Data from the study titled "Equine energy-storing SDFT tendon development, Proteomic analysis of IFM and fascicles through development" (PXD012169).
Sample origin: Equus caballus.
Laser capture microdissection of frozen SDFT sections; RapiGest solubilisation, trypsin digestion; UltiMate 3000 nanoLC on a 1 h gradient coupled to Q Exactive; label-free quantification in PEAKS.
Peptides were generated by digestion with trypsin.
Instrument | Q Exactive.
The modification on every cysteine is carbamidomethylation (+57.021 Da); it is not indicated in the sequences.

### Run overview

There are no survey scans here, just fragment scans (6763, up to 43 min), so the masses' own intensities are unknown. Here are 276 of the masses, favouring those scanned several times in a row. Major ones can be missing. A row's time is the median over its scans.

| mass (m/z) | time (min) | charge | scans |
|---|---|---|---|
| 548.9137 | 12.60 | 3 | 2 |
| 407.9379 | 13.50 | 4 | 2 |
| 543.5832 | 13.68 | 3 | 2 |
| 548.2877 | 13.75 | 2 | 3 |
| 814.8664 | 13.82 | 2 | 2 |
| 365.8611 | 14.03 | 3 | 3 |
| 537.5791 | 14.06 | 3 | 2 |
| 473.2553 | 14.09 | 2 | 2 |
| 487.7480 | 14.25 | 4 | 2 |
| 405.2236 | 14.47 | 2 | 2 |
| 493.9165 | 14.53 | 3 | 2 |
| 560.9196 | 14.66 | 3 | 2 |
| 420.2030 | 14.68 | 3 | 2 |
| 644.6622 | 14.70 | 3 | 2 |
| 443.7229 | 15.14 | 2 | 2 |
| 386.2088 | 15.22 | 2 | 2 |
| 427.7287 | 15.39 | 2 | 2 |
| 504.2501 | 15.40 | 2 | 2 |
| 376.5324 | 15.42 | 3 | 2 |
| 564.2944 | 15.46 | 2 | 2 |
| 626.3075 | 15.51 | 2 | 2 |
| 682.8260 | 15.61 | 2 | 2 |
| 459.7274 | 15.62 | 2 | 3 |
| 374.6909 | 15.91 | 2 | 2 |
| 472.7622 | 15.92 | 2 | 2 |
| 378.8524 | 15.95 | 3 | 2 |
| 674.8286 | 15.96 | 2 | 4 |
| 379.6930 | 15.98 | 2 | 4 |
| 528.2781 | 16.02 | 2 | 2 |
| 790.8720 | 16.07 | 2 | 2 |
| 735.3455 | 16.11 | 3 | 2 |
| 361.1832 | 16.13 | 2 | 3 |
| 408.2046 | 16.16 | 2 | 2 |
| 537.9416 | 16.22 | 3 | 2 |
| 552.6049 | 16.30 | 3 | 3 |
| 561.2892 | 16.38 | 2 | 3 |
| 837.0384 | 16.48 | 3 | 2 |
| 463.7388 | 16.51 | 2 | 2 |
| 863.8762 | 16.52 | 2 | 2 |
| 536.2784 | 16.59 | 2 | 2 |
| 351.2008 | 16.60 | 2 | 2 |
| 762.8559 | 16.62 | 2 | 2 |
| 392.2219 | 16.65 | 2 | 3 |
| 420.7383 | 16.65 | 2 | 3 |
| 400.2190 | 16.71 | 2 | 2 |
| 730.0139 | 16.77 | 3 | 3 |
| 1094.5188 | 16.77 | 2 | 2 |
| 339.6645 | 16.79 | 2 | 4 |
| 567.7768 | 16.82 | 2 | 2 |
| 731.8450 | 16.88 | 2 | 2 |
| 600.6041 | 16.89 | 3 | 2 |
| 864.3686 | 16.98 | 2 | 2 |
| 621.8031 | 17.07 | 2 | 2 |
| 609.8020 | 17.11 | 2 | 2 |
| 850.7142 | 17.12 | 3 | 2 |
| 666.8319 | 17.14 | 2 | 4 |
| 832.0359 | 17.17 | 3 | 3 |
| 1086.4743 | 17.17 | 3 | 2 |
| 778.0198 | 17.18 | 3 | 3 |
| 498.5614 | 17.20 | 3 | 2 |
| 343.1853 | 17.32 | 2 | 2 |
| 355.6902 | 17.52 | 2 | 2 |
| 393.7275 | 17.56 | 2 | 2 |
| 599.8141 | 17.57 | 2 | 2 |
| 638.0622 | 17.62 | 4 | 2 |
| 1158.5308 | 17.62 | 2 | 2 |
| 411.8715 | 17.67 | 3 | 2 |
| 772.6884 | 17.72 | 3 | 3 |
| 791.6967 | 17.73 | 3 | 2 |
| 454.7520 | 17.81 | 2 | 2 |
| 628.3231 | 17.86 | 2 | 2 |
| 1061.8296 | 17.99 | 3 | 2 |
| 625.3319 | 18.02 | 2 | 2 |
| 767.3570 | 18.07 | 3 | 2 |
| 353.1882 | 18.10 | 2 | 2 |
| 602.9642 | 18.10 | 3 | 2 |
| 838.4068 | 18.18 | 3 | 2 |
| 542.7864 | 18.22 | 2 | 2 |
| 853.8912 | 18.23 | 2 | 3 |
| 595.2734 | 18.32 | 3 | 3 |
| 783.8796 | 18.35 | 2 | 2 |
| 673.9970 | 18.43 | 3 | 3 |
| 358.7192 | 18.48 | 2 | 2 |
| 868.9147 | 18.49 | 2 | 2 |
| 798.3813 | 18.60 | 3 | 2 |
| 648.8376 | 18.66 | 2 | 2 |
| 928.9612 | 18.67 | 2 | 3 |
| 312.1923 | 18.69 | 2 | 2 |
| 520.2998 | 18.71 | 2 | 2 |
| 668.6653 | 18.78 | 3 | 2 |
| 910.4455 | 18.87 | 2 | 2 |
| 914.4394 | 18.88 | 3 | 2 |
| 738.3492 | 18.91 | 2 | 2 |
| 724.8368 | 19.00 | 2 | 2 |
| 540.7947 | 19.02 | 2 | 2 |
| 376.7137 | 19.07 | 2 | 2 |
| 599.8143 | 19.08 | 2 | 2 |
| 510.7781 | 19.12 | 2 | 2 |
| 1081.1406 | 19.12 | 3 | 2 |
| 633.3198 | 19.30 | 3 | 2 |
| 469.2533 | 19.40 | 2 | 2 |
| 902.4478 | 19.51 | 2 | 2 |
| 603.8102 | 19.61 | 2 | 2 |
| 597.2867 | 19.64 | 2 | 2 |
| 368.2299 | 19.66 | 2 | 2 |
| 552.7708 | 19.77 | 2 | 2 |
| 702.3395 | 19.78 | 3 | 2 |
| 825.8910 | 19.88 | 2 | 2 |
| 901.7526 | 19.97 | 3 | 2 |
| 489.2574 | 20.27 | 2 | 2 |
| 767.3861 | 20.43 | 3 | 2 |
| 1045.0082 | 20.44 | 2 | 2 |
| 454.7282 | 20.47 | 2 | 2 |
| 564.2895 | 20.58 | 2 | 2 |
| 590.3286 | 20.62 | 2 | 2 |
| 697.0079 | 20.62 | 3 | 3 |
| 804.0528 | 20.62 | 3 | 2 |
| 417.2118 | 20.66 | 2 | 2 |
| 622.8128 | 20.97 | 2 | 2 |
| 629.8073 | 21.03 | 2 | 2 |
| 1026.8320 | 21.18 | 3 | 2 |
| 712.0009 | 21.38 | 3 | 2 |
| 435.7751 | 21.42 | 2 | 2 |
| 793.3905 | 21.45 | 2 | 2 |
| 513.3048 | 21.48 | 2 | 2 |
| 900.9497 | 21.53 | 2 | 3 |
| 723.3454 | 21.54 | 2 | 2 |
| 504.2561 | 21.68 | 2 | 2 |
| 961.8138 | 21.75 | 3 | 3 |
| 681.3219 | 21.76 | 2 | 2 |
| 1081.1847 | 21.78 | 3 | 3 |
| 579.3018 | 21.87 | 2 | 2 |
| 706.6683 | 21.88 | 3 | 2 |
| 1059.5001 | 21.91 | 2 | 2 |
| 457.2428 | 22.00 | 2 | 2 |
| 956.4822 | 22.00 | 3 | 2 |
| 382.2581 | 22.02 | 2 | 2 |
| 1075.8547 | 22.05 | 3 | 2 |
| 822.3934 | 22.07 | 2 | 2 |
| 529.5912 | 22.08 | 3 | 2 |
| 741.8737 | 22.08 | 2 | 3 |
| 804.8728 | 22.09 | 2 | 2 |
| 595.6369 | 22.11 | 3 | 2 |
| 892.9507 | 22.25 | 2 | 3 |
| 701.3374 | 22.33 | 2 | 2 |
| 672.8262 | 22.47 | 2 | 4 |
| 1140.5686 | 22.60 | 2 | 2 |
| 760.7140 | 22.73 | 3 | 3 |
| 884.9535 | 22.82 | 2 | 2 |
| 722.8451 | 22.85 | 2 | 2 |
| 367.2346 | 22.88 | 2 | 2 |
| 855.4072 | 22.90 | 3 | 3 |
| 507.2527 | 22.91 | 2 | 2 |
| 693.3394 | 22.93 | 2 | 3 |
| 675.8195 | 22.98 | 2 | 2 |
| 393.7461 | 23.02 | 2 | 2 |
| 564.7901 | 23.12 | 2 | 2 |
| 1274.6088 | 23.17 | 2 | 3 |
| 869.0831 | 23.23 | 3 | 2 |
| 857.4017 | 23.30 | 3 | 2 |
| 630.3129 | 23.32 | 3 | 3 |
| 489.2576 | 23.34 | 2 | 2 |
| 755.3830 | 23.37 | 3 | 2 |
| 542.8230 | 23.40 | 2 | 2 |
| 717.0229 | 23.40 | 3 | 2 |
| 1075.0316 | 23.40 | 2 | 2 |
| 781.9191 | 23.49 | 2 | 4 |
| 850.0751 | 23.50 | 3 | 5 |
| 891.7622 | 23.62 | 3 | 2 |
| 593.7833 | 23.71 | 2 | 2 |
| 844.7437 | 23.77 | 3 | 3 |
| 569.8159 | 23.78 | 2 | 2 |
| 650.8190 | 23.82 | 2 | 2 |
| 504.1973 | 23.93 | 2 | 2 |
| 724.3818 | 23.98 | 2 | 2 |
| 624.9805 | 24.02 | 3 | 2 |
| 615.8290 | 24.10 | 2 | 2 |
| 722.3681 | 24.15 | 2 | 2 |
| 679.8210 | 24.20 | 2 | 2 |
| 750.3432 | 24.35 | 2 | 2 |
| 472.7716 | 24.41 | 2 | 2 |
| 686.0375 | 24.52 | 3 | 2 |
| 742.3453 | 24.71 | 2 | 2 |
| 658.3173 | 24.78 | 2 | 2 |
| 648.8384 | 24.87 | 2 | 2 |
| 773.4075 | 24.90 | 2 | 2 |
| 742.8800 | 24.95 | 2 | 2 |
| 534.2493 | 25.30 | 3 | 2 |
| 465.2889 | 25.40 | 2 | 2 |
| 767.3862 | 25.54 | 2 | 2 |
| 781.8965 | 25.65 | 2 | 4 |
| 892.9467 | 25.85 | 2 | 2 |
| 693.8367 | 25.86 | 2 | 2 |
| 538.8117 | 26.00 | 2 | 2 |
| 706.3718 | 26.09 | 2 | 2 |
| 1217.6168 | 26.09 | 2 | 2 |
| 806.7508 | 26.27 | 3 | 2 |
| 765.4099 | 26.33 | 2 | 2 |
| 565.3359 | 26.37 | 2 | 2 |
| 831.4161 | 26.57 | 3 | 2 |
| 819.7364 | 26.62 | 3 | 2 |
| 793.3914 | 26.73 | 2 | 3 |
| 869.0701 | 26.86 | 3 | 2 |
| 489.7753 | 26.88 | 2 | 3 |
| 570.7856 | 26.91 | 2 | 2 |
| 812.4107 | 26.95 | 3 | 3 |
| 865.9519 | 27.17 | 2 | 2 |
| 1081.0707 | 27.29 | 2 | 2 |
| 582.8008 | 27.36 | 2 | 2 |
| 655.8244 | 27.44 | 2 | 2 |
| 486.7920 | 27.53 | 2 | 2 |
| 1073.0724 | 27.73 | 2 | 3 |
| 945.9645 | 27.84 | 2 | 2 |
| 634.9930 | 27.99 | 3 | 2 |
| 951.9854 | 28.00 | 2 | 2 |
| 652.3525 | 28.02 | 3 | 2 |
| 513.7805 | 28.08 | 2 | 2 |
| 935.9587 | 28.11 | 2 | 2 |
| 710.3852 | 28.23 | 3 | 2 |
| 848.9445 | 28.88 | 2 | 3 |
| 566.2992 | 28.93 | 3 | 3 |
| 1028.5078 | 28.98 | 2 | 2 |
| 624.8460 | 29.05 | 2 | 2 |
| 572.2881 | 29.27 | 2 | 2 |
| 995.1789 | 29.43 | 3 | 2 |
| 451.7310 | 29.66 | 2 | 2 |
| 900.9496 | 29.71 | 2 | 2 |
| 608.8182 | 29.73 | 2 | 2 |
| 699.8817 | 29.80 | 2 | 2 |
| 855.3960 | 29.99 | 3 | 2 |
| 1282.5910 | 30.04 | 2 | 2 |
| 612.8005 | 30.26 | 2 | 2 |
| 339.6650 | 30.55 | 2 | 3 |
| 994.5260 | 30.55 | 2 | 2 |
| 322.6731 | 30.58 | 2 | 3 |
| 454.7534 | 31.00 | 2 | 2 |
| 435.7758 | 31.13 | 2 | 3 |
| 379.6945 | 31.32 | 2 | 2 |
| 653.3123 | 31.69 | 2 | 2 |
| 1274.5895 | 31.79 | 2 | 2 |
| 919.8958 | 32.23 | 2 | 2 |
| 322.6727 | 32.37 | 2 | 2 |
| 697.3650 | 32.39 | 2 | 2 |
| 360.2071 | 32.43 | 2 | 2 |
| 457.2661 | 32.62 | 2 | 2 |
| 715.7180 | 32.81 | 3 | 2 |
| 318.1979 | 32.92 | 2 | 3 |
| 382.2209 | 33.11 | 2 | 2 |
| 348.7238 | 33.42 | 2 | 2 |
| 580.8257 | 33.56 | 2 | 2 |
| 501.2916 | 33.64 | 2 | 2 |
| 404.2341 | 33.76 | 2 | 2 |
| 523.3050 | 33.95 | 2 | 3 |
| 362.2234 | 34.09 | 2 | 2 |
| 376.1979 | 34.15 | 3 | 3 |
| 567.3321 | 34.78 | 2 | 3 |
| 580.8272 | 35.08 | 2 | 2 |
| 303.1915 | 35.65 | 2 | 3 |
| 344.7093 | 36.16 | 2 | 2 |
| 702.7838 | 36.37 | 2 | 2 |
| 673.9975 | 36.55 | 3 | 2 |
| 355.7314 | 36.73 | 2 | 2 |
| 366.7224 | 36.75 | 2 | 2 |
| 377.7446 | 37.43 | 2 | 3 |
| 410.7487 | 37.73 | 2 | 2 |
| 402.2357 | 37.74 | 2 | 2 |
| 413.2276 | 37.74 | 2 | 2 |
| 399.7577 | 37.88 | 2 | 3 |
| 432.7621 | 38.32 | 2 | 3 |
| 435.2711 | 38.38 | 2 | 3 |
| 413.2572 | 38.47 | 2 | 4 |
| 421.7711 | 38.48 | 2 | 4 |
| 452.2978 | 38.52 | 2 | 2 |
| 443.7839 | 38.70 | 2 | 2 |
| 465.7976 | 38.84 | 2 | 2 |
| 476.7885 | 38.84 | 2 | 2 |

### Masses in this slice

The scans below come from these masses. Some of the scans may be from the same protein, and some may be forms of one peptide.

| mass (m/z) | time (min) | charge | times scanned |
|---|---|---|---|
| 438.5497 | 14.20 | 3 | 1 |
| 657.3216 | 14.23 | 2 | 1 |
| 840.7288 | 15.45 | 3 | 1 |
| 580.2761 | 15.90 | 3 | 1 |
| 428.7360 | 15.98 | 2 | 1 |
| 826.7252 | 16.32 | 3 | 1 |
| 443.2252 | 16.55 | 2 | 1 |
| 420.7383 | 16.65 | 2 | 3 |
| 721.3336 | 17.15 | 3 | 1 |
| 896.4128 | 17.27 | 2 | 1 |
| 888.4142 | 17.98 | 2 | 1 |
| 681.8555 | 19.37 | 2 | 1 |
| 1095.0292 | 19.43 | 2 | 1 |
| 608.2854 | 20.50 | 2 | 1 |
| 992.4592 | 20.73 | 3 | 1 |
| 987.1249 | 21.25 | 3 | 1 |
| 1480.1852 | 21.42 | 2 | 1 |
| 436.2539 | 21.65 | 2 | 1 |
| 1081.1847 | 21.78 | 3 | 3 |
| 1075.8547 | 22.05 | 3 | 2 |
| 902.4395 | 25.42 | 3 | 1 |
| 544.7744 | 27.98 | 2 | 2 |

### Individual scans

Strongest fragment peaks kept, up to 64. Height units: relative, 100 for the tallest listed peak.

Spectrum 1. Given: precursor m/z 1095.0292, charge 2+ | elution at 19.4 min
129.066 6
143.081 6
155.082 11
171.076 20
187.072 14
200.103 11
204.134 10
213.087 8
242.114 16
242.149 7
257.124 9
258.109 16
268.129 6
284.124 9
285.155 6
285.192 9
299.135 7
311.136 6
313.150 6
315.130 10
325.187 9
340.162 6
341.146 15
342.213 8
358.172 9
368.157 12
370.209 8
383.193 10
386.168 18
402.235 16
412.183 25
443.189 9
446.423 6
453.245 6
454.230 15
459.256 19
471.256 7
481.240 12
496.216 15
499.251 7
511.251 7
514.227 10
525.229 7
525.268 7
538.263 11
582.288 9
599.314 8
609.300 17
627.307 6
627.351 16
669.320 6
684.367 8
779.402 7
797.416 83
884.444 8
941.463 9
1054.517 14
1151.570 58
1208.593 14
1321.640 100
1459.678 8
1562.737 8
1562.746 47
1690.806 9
Ion assignments: 204.134 (y2), 402.235 (y4), 459.256 (y5), 627.351 (y7), 684.367 (y8), 797.416 (y9), 884.444 (y10), 941.463 (y11), 1054.517 (y12), 1151.570 (y13), 1208.593 (y14), 1321.640 (y15), 1562.746 (y18), 1690.806 (y20), 187.072 (b2), 258.109 (b3), 315.130 (b4), 386.168 (b5), 499.251 (b6), 627.307 (b8), 779.402 (y9-H2O), 368.157 (b5-H2O), 481.240 (b6-H2O), 538.263 (b7-H2O), 609.300 (b8-H2O), 358.172 (a5), 471.256 (a6), 599.314 (a8), 129.066 (int AG), 143.081 (int P[+15.9949]G-CO), 155.082 (int GP), 171.076 (int P[+15.9949]G), 200.103 (int AGA), 242.114 (int GAP[+15.9949]), 242.149 (int GAL), 268.129 (int P[+15.9949]GP), 299.135 (int GAP[+15.9949]G), 313.150 (int AP[+15.9949]GA), 412.183 (int P[+15.9949]GAP[+15.9949]G), 525.229 (int P[+15.9949]GPP[+15.9949]GS)
Leading candidate: GEAGALGAP[+15.9949]GAP[+15.9949]GPP[+15.9949]GSP[+15.9949]GPAGPTGK, 70%

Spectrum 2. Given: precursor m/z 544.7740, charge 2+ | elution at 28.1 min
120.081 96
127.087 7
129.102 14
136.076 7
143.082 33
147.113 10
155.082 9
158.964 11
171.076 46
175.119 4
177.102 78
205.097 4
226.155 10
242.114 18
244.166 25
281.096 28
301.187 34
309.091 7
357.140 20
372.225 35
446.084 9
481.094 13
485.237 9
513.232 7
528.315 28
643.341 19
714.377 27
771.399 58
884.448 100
Ion assignments: nothing assigned
Leading candidate: unidentified

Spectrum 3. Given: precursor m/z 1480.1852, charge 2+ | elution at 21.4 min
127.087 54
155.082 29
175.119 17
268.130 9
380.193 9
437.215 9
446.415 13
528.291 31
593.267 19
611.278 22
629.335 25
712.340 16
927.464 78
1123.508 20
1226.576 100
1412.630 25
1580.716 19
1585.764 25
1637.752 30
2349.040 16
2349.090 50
Ion assignments: 175.119 (y1), 528.291 (y6), 629.335 (y7), 927.464 (y10), 1226.576 (y13), 1412.630 (y15), 1580.716 (y17), 1637.752 (y18), 2349.090 (y25), 155.082 (b2), 268.130 (b3), 611.278 (b8), 593.267 (b8-H2O), 127.087 (a2), 380.193 (int PGPQ), 437.215 (int PGPQG)
Leading candidate: GPP[+15.9949]GASGAPGPQGFQGPAGEP[+15.9949]GEP[+15.9949]GQTGPAGAR, 25%

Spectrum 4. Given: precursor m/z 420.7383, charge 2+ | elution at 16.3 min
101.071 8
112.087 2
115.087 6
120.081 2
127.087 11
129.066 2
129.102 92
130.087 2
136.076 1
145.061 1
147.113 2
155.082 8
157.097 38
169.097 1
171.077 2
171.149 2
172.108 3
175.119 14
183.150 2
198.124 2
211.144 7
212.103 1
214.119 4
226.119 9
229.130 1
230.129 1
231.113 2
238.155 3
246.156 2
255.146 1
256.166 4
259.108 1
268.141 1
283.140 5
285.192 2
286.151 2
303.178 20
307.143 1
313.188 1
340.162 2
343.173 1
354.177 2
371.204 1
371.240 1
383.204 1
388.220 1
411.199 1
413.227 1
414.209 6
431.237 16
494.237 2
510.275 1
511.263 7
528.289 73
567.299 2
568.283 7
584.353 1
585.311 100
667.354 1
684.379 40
Ion assignments: 175.119 (y1), 246.156 (y2), 303.178 (y3), 431.237 (y4), 528.289 (y5), 585.311 (y6), 684.379 (y7), 157.097 (b2), 256.166 (b3), 313.188 (b4), 229.130 (y2-NH3), 286.151 (y3-NH3), 413.227 (y4-H2O), 414.209 (y4-NH3), 511.263 (y5-NH3), 568.283 (y6-NH3), 667.354 (y7-NH3), 238.155 (b3-H2O), 129.102 (a2), 285.192 (a4), 127.087 (int GP-CO), 129.066 (int GA), 155.082 (int GP), 198.124 (int PQ-CO), 226.119 (int PQ), 283.140 (int GPQ), 340.162 (int GPQG), 354.177 (int PQGA), 101.071 (imm(Q)), 112.087 (imm(R-NH3))
Leading candidate: GVVGPQGAR, 99%

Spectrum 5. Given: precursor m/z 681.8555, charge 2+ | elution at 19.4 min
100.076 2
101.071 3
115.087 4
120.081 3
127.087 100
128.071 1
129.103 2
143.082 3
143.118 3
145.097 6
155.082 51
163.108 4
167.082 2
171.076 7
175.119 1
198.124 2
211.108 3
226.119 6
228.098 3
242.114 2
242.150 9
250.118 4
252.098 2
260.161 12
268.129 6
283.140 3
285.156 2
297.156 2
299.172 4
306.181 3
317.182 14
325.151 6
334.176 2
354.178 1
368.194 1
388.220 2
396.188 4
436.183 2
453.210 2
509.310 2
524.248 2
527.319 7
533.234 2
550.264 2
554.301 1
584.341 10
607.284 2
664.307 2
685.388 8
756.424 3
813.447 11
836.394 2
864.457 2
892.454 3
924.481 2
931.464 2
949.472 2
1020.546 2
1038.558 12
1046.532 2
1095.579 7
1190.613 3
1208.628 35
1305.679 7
Ion assignments: 260.161 (y2), 317.182 (y3), 527.319 (y5), 584.341 (y6), 685.388 (y7), 756.424 (y8), 813.447 (y9), 1038.558 (y11), 1095.579 (y12), 1208.628 (y13), 1305.679 (y14), 155.082 (b2), 268.129 (b3), 325.151 (b4), 550.264 (b6), 607.284 (b7), 836.394 (b10), 1046.532 (b12), 129.103 (y1-H2O), 242.150 (y2-H2O), 299.172 (y3-H2O), 924.481 (y10-NH3), 1020.546 (y11-H2O), 1190.613 (y13-H2O), 250.118 (b3-H2O), 533.234 (b6-NH3), 127.087 (a2), 297.156 (a4), 143.082 (int P[+15.9949]G-CO), 171.076 (int P[+15.9949]G), 198.124 (int PQ-CO), 211.108 (int PP[+15.9949]), 226.119 (int PQ), 283.140 (int GPQ), 354.178 (int PQGA), 396.188 (int P[+15.9949]GPQ), 453.210 (int P[+15.9949]GPQG), 524.248 (int P[+15.9949]GPQGA), 101.071 (imm(Q))
Leading candidate: GPP[+15.9949]GPQGATGPLGP[+15.9949]K, 75%

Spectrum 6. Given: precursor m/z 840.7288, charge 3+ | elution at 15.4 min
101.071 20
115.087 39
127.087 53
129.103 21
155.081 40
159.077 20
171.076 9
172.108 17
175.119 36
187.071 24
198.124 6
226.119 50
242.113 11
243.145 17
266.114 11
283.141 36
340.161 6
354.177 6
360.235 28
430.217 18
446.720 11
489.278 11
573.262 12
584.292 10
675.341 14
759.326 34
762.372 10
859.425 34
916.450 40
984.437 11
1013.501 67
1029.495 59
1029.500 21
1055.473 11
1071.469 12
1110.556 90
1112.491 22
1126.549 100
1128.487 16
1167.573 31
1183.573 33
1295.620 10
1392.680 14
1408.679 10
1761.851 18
Ion assignments: 175.119 (y1), 360.235 (y3), 489.278 (y4), 675.341 (y6), 762.372 (y7), 859.425 (y8), 430.217 (y8++), 916.450 (y9), 1013.501 (y10), 1110.556 (y11), 1167.573 (y12), 584.292 (y12++), 1392.680 (y14), 1761.851 (y19), 187.071 (b2), 573.262 (b6), 759.326 (b8), 1071.469 (b12), 1128.487 (b13), 172.108 (y3-NH3++), 1029.500 (y22-H2O++), 159.077 (a2), 127.087 (int GP-CO), 155.081 (int GP), 171.076 (int P[+15.9949]G), 198.124 (int PQ-CO), 226.119 (int PQ), 242.113 (int P[+15.9949]GA), 243.145 (int NK), 283.141 (int GPQ), 340.161 (int GPQG), 354.177 (int AGPQ), 101.071 (imm(Q))
Leading candidate: GESGNKGEP[+15.9949]GAAGPQGPPGPSGEEGKR, 35%; alternatively GESGNKGEPGAAGPQGPP[+15.9949]GPSGEEGKR, 25%; alternatively GESGNKGEPGAAGP[+15.9949]QGPPGPSGEEGKR, 10%

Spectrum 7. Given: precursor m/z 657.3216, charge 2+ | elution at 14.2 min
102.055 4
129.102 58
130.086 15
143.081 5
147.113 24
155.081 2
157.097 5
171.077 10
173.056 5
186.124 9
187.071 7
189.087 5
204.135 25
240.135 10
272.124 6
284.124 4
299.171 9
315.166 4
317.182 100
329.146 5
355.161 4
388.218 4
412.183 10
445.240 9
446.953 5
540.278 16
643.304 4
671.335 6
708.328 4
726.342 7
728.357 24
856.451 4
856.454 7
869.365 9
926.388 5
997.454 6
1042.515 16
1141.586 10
Ion assignments: 147.113 (y1), 204.135 (y2), 317.182 (y3), 388.218 (y4), 445.240 (y5), 671.335 (y7), 728.357 (y8), 856.454 (y9), 1042.515 (y11), 1141.586 (y12), 173.056 (b2), 272.124 (b3), 329.146 (b4), 643.304 (b7), 997.454 (b11), 129.102 (y1-H2O), 130.086 (y1-NH3), 186.124 (y2-H2O), 299.171 (y3-H2O), 143.081 (int P[+15.9949]G-CO), 155.081 (int GP), 157.097 (int VG), 171.077 (int P[+15.9949]G), 187.071 (int GE), 284.124 (int GPE), 315.166 (int GEK), 355.161 (int PEGA), 102.055 (imm(E))
Leading candidate: GDVGEKGPEGAP[+15.9949]GK, 90%

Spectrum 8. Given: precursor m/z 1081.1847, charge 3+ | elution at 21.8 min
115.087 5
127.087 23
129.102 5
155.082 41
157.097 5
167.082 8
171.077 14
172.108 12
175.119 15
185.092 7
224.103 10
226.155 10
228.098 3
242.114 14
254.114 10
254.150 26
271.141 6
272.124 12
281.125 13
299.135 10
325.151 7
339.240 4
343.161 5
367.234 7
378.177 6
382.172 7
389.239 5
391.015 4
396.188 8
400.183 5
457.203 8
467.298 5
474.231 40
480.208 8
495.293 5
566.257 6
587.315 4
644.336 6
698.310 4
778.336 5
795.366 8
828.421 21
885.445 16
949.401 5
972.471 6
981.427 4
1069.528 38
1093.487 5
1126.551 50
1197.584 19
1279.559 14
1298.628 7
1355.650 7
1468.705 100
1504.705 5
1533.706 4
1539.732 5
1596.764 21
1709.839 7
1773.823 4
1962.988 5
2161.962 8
Ion assignments: 175.119 (y1), 474.231 (y4), 587.315 (y5), 644.336 (y6), 828.421 (y8), 885.445 (y9), 972.471 (y10), 1069.528 (y11), 1126.551 (y12), 1197.584 (y13), 1298.628 (y14), 1355.650 (y15), 1468.705 (y16), 1539.732 (y17), 1596.764 (y18), 1709.839 (y19), 155.082 (b2), 242.114 (b3), 299.135 (b4), 396.188 (b5), 566.257 (b7), 778.336 (b9), 949.401 (b11), 457.203 (y4-NH3), 224.103 (b3-H2O), 281.125 (b4-H2O), 378.177 (b5-H2O), 127.087 (a2), 271.141 (a4), 129.102 (int GV-CO), 157.097 (int GV), 167.082 (int PS-H2O), 171.077 (int P[+15.9949]G), 185.092 (int PS), 254.114 (int P[+15.9949]GT-H2O), 272.124 (int P[+15.9949]GT), 325.151 (int GPP[+15.9949]G), 343.161 (int AP[+15.9949]GT), 400.183 (int P[+15.9949]GTAG), 480.208 (int PP[+15.9949]GPD)
Leading candidate: GPSGPP[+15.9949]GPDGNKGEP[+15.9949]GVLGAP[+15.9949]GTAGPSGPSGLP[+15.9949]GER, 25%; alternatively GPSGPP[+15.9949]GP[+15.9949]DGNKGEPGVLGAP[+15.9949]GTAGPSGPSGLP[+15.9949]GER, 25%

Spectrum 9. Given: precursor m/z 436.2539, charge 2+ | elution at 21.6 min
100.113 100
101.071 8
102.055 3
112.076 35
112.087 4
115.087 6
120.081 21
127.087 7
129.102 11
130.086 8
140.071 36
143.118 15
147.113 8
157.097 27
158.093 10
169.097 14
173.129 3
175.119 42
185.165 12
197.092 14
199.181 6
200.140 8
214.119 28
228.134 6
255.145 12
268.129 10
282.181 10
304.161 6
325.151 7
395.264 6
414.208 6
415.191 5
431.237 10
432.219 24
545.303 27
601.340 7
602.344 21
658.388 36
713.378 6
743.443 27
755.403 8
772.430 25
Ion assignments: 175.119 (y1), 304.161 (y2), 432.219 (y3), 545.303 (y4), 658.388 (y5), 772.430 (y6), 214.119 (b2), 158.093 (y1-NH3), 414.208 (y3-H2O), 415.191 (y3-NH3), 755.403 (y6-NH3), 197.092 (b2-NH3), 101.071 (imm(Q)), 102.055 (imm(E)), 112.087 (imm(R-NH3))
Leading candidate: VNLLQER, 50%; alternatively VNIIQER, 50%

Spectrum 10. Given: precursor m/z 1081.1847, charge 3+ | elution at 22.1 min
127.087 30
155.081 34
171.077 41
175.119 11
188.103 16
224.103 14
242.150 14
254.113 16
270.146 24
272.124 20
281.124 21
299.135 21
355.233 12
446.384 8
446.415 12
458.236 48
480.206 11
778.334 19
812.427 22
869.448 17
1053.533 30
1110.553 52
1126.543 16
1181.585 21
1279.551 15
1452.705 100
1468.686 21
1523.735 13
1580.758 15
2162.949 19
Ion assignments: 175.119 (y1), 458.236 (y4), 812.427 (y8), 869.448 (y9), 1053.533 (y11), 1110.553 (y12), 1181.585 (y13), 1452.705 (y16), 1523.735 (y17), 1580.758 (y18), 155.081 (b2), 299.135 (b4), 1279.551 (b14), 224.103 (b3-H2O), 281.124 (b4-H2O), 127.087 (a2), 171.077 (int GP[+15.9949]), 242.150 (int LGA), 254.113 (int P[+15.9949]GT-H2O), 270.146 (int P[+15.9949]GV), 272.124 (int P[+15.9949]GT)
Leading candidate: GPSGP[+15.9949]P[+15.9949]GPDGNKGEP[+15.9949]GVLGAP[+15.9949]GTAGPSGPSGLPGER, 15%; alternatively GPSGPP[+15.9949]GP[+15.9949]DGNKGEP[+15.9949]GVLGAP[+15.9949]GTAGPSGPSGLPGER, 15%

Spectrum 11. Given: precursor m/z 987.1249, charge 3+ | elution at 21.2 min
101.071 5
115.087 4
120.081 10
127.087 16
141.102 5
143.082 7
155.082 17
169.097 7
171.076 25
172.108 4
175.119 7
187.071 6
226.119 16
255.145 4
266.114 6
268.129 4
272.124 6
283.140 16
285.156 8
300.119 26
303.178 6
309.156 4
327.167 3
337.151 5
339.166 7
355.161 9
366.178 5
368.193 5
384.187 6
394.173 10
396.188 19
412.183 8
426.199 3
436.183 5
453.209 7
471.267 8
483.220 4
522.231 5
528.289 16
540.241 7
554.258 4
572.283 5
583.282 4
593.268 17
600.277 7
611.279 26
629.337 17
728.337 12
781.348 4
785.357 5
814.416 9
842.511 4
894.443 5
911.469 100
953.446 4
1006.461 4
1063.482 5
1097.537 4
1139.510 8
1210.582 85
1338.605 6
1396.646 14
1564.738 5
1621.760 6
Ion assignments: 175.119 (y1), 303.178 (y3), 471.267 (y5), 528.289 (y6), 629.337 (y7), 814.416 (y9), 911.469 (y10), 1097.537 (y12), 1210.582 (y13), 1396.646 (y15), 1564.738 (y17), 1621.760 (y18), 155.082 (b2), 268.129 (b3), 396.188 (b5), 483.220 (b6), 540.241 (b7), 611.279 (b8), 781.348 (b10), 1006.461 (b12), 1063.482 (b13), 1338.605 (b15), 894.443 (y10-NH3), 522.231 (b7-H2O), 593.268 (b8-H2O), 127.087 (a2), 368.193 (a5), 583.282 (a8), 141.102 (int PA-CO), 143.082 (int P[+15.9949]G-CO), 169.097 (int PA), 171.076 (int P[+15.9949]G), 187.071 (int GE), 226.119 (int PQ), 283.140 (int GPQ), 300.119 (int GEP[+15.9949]), 327.167 (int TGPA), 339.166 (int PP[+15.9949]GA), 355.161 (int PAGE), 384.187 (int PGQT), 412.183 (int EPGQ), 426.199 (int PP[+15.9949]GAS), 453.209 (int P[+15.9949]GPQG), 600.277 (int P[+15.9949]GPQGF), 101.071 (imm(Q)), 120.081 (imm(F))
Leading candidate: GPP[+15.9949]GASGAP[+15.9949]GPQGFQGPAGEP[+15.9949]GEPGQTGPAGAR, 70%

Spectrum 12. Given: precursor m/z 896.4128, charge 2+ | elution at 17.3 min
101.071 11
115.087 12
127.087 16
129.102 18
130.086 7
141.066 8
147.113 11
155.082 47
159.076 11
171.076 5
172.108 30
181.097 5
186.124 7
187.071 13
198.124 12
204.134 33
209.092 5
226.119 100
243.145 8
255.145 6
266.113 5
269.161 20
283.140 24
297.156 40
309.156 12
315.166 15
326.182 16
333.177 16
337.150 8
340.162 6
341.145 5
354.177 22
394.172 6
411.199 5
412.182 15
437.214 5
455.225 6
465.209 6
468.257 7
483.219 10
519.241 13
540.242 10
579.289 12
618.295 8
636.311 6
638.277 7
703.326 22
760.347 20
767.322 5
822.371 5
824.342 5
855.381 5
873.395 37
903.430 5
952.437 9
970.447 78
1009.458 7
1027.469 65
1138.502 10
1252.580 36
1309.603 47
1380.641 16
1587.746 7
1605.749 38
Ion assignments: 147.113 (y1), 204.134 (y2), 333.177 (y3), 519.241 (y5), 703.326 (y7), 760.347 (y8), 873.395 (y9), 970.447 (y10), 1027.469 (y11), 1252.580 (y13), 1309.603 (y14), 1380.641 (y15), 1605.749 (y18), 187.071 (b2), 341.145 (b4), 412.182 (b5), 483.219 (b6), 540.242 (b7), 822.371 (b10), 129.102 (y1-H2O), 130.086 (y1-NH3), 186.124 (y2-H2O), 315.166 (y3-H2O), 855.381 (y9-H2O), 952.437 (y10-H2O), 1009.458 (y11-H2O), 1138.502 (y12-NH3), 1587.746 (y18-H2O), 266.113 (b3-H2O), 394.172 (b5-H2O), 465.209 (b6-H2O), 159.076 (a2), 455.225 (a6), 127.087 (int PG-CO), 155.082 (int PG), 171.076 (int P[+15.9949]G), 198.124 (int PQ-CO), 226.119 (int PQ), 283.140 (int GPQ), 297.156 (int PGAA), 340.162 (int GPQG), 354.177 (int AGPQ), 101.071 (imm(Q))
Leading candidate: GEPGAAGPQGPP[+15.9949]GPSGEEGK, 90%

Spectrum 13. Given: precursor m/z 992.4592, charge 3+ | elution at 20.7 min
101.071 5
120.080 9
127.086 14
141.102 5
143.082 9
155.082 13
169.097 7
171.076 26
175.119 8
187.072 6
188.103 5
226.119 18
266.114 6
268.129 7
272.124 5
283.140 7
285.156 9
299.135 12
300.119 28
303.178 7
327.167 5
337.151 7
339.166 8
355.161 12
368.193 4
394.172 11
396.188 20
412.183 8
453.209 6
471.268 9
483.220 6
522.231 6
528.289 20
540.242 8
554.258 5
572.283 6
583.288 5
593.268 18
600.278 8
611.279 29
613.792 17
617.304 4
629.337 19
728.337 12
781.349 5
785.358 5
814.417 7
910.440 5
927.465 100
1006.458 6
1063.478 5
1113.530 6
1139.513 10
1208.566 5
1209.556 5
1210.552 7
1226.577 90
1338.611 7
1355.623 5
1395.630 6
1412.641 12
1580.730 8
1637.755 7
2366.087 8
Ion assignments: 175.119 (y1), 303.178 (y3), 471.268 (y5), 528.289 (y6), 629.337 (y7), 814.417 (y9), 927.465 (y10), 1113.530 (y12), 1226.577 (y13), 613.792 (y13++), 1355.623 (y14), 1412.641 (y15), 1580.730 (y17), 1637.755 (y18), 155.082 (b2), 268.129 (b3), 396.188 (b5), 483.220 (b6), 540.242 (b7), 611.279 (b8), 781.349 (b10), 1006.458 (b12), 1063.478 (b13), 1210.552 (b14), 1338.611 (b15), 1395.630 (b16), 910.440 (y10-NH3), 1208.566 (y13-H2O), 1209.556 (y13-NH3), 522.231 (b7-H2O), 593.268 (b8-H2O), 127.086 (a2), 368.193 (a5), 583.288 (a8), 141.102 (int PA-CO), 143.082 (int P[+15.9949]G-CO), 169.097 (int PA), 171.076 (int P[+15.9949]G), 187.072 (int GE), 226.119 (int PQ), 283.140 (int GPQ), 299.135 (int P[+15.9949]GQ), 300.119 (int GEP[+15.9949]), 327.167 (int TGPA), 339.166 (int PP[+15.9949]GA), 355.161 (int PAGE), 453.209 (int P[+15.9949]GPQG), 554.258 (int P[+15.9949]GQTGP), 600.278 (int P[+15.9949]GPQGF), 101.071 (imm(Q)), 120.080 (imm(F))
Leading candidate: GPP[+15.9949]GASGAP[+15.9949]GPQGFQGPAGEP[+15.9949]GEP[+15.9949]GQTGPAGAR, 70%

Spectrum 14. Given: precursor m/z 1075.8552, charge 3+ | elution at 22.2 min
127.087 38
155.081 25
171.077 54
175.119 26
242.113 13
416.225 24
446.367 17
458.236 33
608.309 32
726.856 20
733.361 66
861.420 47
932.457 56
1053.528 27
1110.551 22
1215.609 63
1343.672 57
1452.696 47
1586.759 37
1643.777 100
Ion assignments: 175.119 (y1), 458.236 (y4), 1053.528 (y11), 1110.551 (y12), 1452.696 (y16), 726.856 (y16++), 155.081 (b2), 242.113 (b3), 1215.609 (y27-H2O++), 127.087 (a2)
Leading candidate: GPSGPP[+15.9949]GPDGNKGEP[+15.9949]GVLGAP[+15.9949]GTAGPSGPSGLPGER, 30%

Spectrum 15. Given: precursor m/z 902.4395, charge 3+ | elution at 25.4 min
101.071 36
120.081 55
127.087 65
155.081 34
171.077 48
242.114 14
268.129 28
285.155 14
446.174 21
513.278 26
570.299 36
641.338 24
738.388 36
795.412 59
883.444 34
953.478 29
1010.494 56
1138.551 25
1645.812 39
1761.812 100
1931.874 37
Ion assignments: 513.278 (y5), 570.299 (y6), 641.338 (y7), 738.388 (y8), 795.412 (y9), 953.478 (y11), 1010.494 (y12), 1138.551 (y13), 1761.812 (y20), 1931.874 (y22), 127.087 (int GP-CO), 155.081 (int GP), 171.077 (int P[+15.9949]G), 242.114 (int GPS), 268.129 (int P[+15.9949]GP), 101.071 (imm(Q)), 120.081 (imm(F))
Leading candidate: GFTGLQGLP[+15.9949]GPP[+15.9949]GPSGDQGASGPAGPSGPR, 30%

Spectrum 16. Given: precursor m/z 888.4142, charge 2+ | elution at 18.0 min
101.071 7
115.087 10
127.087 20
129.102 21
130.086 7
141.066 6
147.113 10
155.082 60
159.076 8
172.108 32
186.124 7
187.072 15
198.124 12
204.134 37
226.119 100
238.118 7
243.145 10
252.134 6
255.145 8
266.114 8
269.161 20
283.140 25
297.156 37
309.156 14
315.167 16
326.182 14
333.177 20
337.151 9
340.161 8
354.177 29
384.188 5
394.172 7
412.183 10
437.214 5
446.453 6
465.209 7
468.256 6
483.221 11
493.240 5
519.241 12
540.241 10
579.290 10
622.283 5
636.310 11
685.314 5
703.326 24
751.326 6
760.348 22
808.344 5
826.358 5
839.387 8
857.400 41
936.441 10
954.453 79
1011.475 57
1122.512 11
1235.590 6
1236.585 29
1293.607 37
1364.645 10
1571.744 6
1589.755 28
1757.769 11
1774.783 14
Compared with scan 12, the neutral mass is about 16.00 Da lighter. The peaks in common include scan 12's b6, b7, y1, y2, y3, y5, y7 and y8. Moved by the same mass: that scan's y9 to 857.400, y10 to 954.453, y11 to 1011.475, y13 to 1236.585, y14 to 1293.607.
Ion assignments: 147.113 (y1), 204.134 (y2), 333.177 (y3), 519.241 (y5), 703.326 (y7), 760.348 (y8), 857.400 (y9), 954.453 (y10), 1011.475 (y11), 1236.585 (y13), 1293.607 (y14), 1364.645 (y15), 1589.755 (y18), 187.072 (b2), 412.183 (b5), 483.221 (b6), 540.241 (b7), 129.102 (y1-H2O), 130.086 (y1-NH3), 186.124 (y2-H2O), 315.167 (y3-H2O), 685.314 (y7-H2O), 839.387 (y9-H2O), 936.441 (y10-H2O), 1122.512 (y12-NH3), 1571.744 (y18-H2O), 266.114 (b3-H2O), 394.172 (b5-H2O), 465.209 (b6-H2O), 159.076 (a2), 384.188 (a5), 127.087 (int PG-CO), 155.082 (int PG), 198.124 (int PQ-CO), 226.119 (int PQ), 252.134 (int GPP), 283.140 (int GPQ), 297.156 (int PGAA), 309.156 (int GPPG), 340.161 (int GPQG), 354.177 (int AGPQ), 493.240 (int PPGPSG), 101.071 (imm(Q))
Leading candidate: GEPGAAGPQGPPGPSGEEGK, 99%

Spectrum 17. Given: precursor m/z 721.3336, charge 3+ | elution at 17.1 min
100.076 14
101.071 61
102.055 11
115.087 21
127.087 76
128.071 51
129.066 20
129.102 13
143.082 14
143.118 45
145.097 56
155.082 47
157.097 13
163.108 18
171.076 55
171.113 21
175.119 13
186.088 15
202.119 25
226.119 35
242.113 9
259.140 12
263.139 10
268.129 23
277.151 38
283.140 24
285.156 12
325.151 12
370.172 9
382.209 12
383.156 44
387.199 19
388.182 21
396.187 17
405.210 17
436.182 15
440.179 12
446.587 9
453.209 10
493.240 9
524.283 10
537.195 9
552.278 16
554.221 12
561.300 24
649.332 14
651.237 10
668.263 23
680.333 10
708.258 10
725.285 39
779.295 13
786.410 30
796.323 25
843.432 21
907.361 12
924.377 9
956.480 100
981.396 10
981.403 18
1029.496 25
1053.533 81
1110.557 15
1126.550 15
Ion assignments: nothing assigned
Leading candidate: no confident match

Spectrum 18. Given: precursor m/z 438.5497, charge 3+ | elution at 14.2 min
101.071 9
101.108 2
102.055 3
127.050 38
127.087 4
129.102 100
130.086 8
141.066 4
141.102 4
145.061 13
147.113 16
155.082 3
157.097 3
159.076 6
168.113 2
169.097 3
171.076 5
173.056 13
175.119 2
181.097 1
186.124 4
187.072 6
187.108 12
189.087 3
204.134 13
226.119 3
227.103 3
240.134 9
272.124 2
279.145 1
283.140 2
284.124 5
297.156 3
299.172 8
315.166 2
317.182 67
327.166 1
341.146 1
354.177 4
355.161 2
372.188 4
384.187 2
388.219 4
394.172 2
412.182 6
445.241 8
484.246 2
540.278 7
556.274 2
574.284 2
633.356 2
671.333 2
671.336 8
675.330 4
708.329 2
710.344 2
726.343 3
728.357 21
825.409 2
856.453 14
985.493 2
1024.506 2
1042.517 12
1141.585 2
Same neutral mass as scan 7, in a different charge state and at about the same time. Recurring here: that scan's y3, y4, y5, y7, y8, y9, y11 and y12.
Ion assignments: 147.113 (y1), 204.134 (y2), 317.182 (y3), 388.219 (y4), 445.241 (y5), 574.284 (y6), 671.336 (y7), 728.357 (y8), 856.453 (y9), 985.493 (y10), 1042.517 (y11), 1141.585 (y12), 173.056 (b2), 272.124 (b3), 129.102 (y1-H2O), 130.086 (y1-NH3), 186.124 (y2-H2O), 187.108 (y2-NH3), 299.172 (y3-H2O), 556.274 (y6-H2O), 327.166 (y7-H2O++), 710.344 (y8-H2O), 484.246 (y10-H2O++), 1024.506 (y11-H2O), 145.061 (a2), 127.087 (int GP-CO), 155.082 (int GP), 157.097 (int VG), 159.076 (int GE-CO), 171.076 (int P[+15.9949]G), 187.072 (int GE), 227.103 (int PE), 284.124 (int GPE), 297.156 (int GEK-H2O), 315.166 (int GEK), 341.146 (int GPEG), 355.161 (int PEGA), 372.188 (int GEKG), 101.108 (imm(K)), 102.055 (imm(E))
Leading candidate: GDVGEKGPEGAP[+15.9949]GK, 90%

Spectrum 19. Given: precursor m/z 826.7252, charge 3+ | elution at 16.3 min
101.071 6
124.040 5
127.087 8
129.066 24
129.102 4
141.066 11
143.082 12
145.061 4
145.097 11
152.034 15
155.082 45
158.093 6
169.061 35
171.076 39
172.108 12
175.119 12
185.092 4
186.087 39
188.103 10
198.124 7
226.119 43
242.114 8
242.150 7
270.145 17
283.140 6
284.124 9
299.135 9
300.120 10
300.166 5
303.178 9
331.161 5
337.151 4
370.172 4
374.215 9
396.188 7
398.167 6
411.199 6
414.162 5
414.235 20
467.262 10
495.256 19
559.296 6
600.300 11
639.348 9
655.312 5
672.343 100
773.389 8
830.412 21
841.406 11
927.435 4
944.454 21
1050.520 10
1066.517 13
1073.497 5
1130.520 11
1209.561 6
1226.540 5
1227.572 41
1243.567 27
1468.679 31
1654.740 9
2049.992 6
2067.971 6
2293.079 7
Ion assignments: nothing assigned
Leading candidate: unidentified

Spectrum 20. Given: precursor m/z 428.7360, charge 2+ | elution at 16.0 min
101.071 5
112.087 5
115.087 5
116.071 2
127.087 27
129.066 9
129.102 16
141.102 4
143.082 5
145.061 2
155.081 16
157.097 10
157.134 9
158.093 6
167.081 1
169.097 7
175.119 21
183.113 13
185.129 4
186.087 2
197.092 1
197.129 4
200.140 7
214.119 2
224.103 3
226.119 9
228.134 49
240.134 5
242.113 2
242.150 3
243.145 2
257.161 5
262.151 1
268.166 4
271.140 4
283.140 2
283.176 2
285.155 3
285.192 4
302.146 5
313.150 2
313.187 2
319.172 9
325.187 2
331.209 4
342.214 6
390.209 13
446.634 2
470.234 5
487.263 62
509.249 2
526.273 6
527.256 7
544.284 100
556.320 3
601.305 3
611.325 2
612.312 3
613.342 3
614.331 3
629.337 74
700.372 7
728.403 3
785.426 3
Ion assignments: nothing assigned
Leading candidate: unassigned

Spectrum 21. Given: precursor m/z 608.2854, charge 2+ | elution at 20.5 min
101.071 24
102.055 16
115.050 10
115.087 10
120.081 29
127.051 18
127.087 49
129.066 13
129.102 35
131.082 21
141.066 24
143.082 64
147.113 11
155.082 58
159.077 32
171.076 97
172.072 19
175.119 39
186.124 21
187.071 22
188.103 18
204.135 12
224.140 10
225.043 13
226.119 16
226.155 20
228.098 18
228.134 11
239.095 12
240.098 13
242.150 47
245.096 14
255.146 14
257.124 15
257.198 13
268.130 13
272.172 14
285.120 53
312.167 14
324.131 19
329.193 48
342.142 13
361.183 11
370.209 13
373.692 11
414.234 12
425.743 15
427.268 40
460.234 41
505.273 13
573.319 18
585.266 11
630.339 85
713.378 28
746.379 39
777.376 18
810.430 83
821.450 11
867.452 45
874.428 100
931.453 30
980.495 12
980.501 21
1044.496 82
Ion assignments: 175.119 (y1), 272.172 (y2), 329.193 (y3), 460.234 (y4), 573.319 (y5), 630.339 (y6), 777.376 (y7), 874.428 (y8), 931.453 (y9), 1044.496 (y10), 115.050 (b2), 172.072 (b3), 285.120 (b4), 342.142 (b5), 255.146 (y2-NH3), 312.167 (y3-NH3), 713.378 (y7-CH4SO), 810.430 (y8-CH4SO), 867.452 (y9-CH4SO), 980.501 (y10-CH4SO), 324.131 (b5-H2O), 257.124 (a4), 228.098 (int GGP[+15.9949]), 268.130 (int P[+15.9949]GP), 585.266 (int P[+15.9949]GPM[+15.9949]GL)
Leading candidate: GGGP[+15.9949]GPM[+15.9949]GLMGPR, 80%; alternatively GGGP[+15.9949]GP[+15.9949]MGLMGPR, 10%

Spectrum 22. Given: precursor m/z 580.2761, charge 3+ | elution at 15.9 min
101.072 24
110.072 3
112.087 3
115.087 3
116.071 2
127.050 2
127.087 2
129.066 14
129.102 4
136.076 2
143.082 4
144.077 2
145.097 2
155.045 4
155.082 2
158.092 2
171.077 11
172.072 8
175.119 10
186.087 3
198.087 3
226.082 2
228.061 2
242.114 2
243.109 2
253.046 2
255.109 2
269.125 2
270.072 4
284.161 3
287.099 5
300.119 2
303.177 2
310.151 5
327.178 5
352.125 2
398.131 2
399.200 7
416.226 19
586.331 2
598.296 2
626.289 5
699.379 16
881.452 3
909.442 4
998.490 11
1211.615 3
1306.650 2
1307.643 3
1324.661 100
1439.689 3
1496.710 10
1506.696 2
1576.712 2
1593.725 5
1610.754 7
Ion assignments: 175.119 (y1), 303.177 (y3), 416.226 (y4), 586.331 (y6), 699.379 (y7), 998.490 (y10), 1211.615 (y12), 1324.661 (y13), 1439.689 (y14), 1496.710 (y15), 1610.754 (y16), 129.066 (b2), 243.109 (b3), 158.092 (y1-NH3), 399.200 (y4-NH3), 1306.650 (y13-H2O), 1307.643 (y13-NH3), 1593.725 (y16-NH3), 226.082 (b3-NH3), 398.131 (b5-NH3), 101.072 (a2), 143.082 (int P[+15.9949]G-CO), 144.077 (int NG-CO), 171.077 (int P[+15.9949]G), 172.072 (int NG), 186.087 (int AN), 242.114 (int P[+15.9949]GA), 284.161 (int P[+15.9949]GL), 287.099 (int NGD), 300.119 (int P[+15.9949]GE), 327.178 (int P[+15.9949]GR), 626.289 (int P[+15.9949]GRP[+15.9949]GE), 112.087 (imm(R-NH3))
Leading candidate: GANGDP[+15.9949]GRP[+15.9949]GEP[+15.9949]GLP[+15.9949]GAR, 75%

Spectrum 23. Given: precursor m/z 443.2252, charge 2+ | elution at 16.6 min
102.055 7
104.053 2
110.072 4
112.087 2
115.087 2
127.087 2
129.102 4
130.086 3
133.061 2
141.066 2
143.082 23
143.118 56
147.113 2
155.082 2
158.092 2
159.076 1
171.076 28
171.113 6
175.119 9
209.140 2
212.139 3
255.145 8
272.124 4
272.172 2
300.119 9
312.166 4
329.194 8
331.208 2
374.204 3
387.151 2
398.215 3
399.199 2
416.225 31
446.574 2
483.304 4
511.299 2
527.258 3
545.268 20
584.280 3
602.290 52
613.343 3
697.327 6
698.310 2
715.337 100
Ion assignments: 175.119 (y1), 272.172 (y2), 329.194 (y3), 416.225 (y4), 545.268 (y5), 602.290 (y6), 715.337 (y7), 171.113 (b2), 158.092 (y1-NH3), 255.145 (y2-NH3), 312.166 (y3-NH3), 398.215 (y4-H2O), 399.199 (y4-NH3), 527.258 (y5-H2O), 584.280 (y6-H2O), 697.327 (y7-H2O), 698.310 (y7-NH3), 143.118 (a2), 127.087 (int GP-CO), 143.082 (int P[+15.9949]G-CO), 155.082 (int GP), 171.076 (int P[+15.9949]G), 300.119 (int P[+15.9949]GE), 387.151 (int P[+15.9949]GES), 102.055 (imm(E)), 112.087 (imm(R-NH3))
Leading candidate: GLP[+15.9949]GESGPR, 90%

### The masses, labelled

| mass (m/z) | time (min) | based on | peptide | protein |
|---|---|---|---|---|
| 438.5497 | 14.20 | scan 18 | GDVGEKGPEGAP[+15.9949]GK | COL2A1 |
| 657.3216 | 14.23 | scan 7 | GDVGEKGPEGAP[+15.9949]GK | COL2A1 |
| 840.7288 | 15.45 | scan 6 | GESGNKGEP[+15.9949]GAAGPQGPPGPSGEEGKR (only a guess) | COL1A2, if the peptide is right |
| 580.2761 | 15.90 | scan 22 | GANGDP[+15.9949]GRP[+15.9949]GEP[+15.9949]GLP[+15.9949]GAR (uncertain) | COL2A1, if the peptide is right |
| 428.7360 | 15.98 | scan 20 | unknown | - |
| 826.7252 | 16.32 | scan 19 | unknown | - |
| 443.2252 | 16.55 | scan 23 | GLP[+15.9949]GESGPR | COL11A2 |
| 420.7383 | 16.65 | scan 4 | GVVGPQGAR | COL1A2 |
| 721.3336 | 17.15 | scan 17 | unknown | - |
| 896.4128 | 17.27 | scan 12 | GEPGAAGPQGPP[+15.9949]GPSGEEGK | COL1A2 |
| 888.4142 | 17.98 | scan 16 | GEPGAAGPQGPPGPSGEEGK | COL1A2 |
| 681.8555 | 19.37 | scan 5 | GPP[+15.9949]GPQGATGPLGP[+15.9949]K (uncertain) | COL2A1, if the peptide is right |
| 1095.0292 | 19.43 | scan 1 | GEAGALGAP[+15.9949]GAP[+15.9949]GPP[+15.9949]GSP[+15.9949]GPAGPTGK (uncertain) | COL2A1, if the peptide is right |
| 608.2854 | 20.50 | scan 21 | GGGP[+15.9949]GPM[+15.9949]GLMGPR (site uncertain) | COL1A2 |
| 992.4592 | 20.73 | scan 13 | GPP[+15.9949]GASGAP[+15.9949]GPQGFQGPAGEP[+15.9949]GEP[+15.9949]GQTGPAGAR (uncertain) | COL1A2, if the peptide is right |
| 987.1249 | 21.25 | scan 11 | GPP[+15.9949]GASGAP[+15.9949]GPQGFQGPAGEP[+15.9949]GEPGQTGPAGAR (uncertain) | COL1A2, if the peptide is right |
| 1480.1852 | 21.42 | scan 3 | GPP[+15.9949]GASGAPGPQGFQGPAGEP[+15.9949]GEP[+15.9949]GQTGPAGAR (only a guess) | COL1A2, if the peptide is right |
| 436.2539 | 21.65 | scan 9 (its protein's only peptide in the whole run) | VNLLQER (I or L uncertain) | SEC24A (rests on one peptide) |
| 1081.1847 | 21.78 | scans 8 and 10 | GPSGPP[+15.9949]GPDGNKGEP[+15.9949]GVLGAP[+15.9949]GTAGPSGPSGLP[+15.9949]GER (only a guess) | COL1A2, if the peptide is right |
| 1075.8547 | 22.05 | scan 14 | GPSGPP[+15.9949]GPDGNKGEP[+15.9949]GVLGAP[+15.9949]GTAGPSGPSGLPGER (only a guess) | COL1A2, if the peptide is right |
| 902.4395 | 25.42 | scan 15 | GFTGLQGLP[+15.9949]GPP[+15.9949]GPSGDQGASGPAGPSGPR (only a guess) | COL2A1, if the peptide is right |
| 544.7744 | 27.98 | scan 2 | unknown | - |

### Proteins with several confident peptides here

- Scans 4, 12, 16 and 21: 3 peptides of Collagen type I alpha 2 chain (COL1A2, F6RTI8). These scans cover residues 85-97, 155-163 and 359-378 of its 1364 residues. Scans 3, 6, 8, 10, 11, 13 and 14 may belong here too.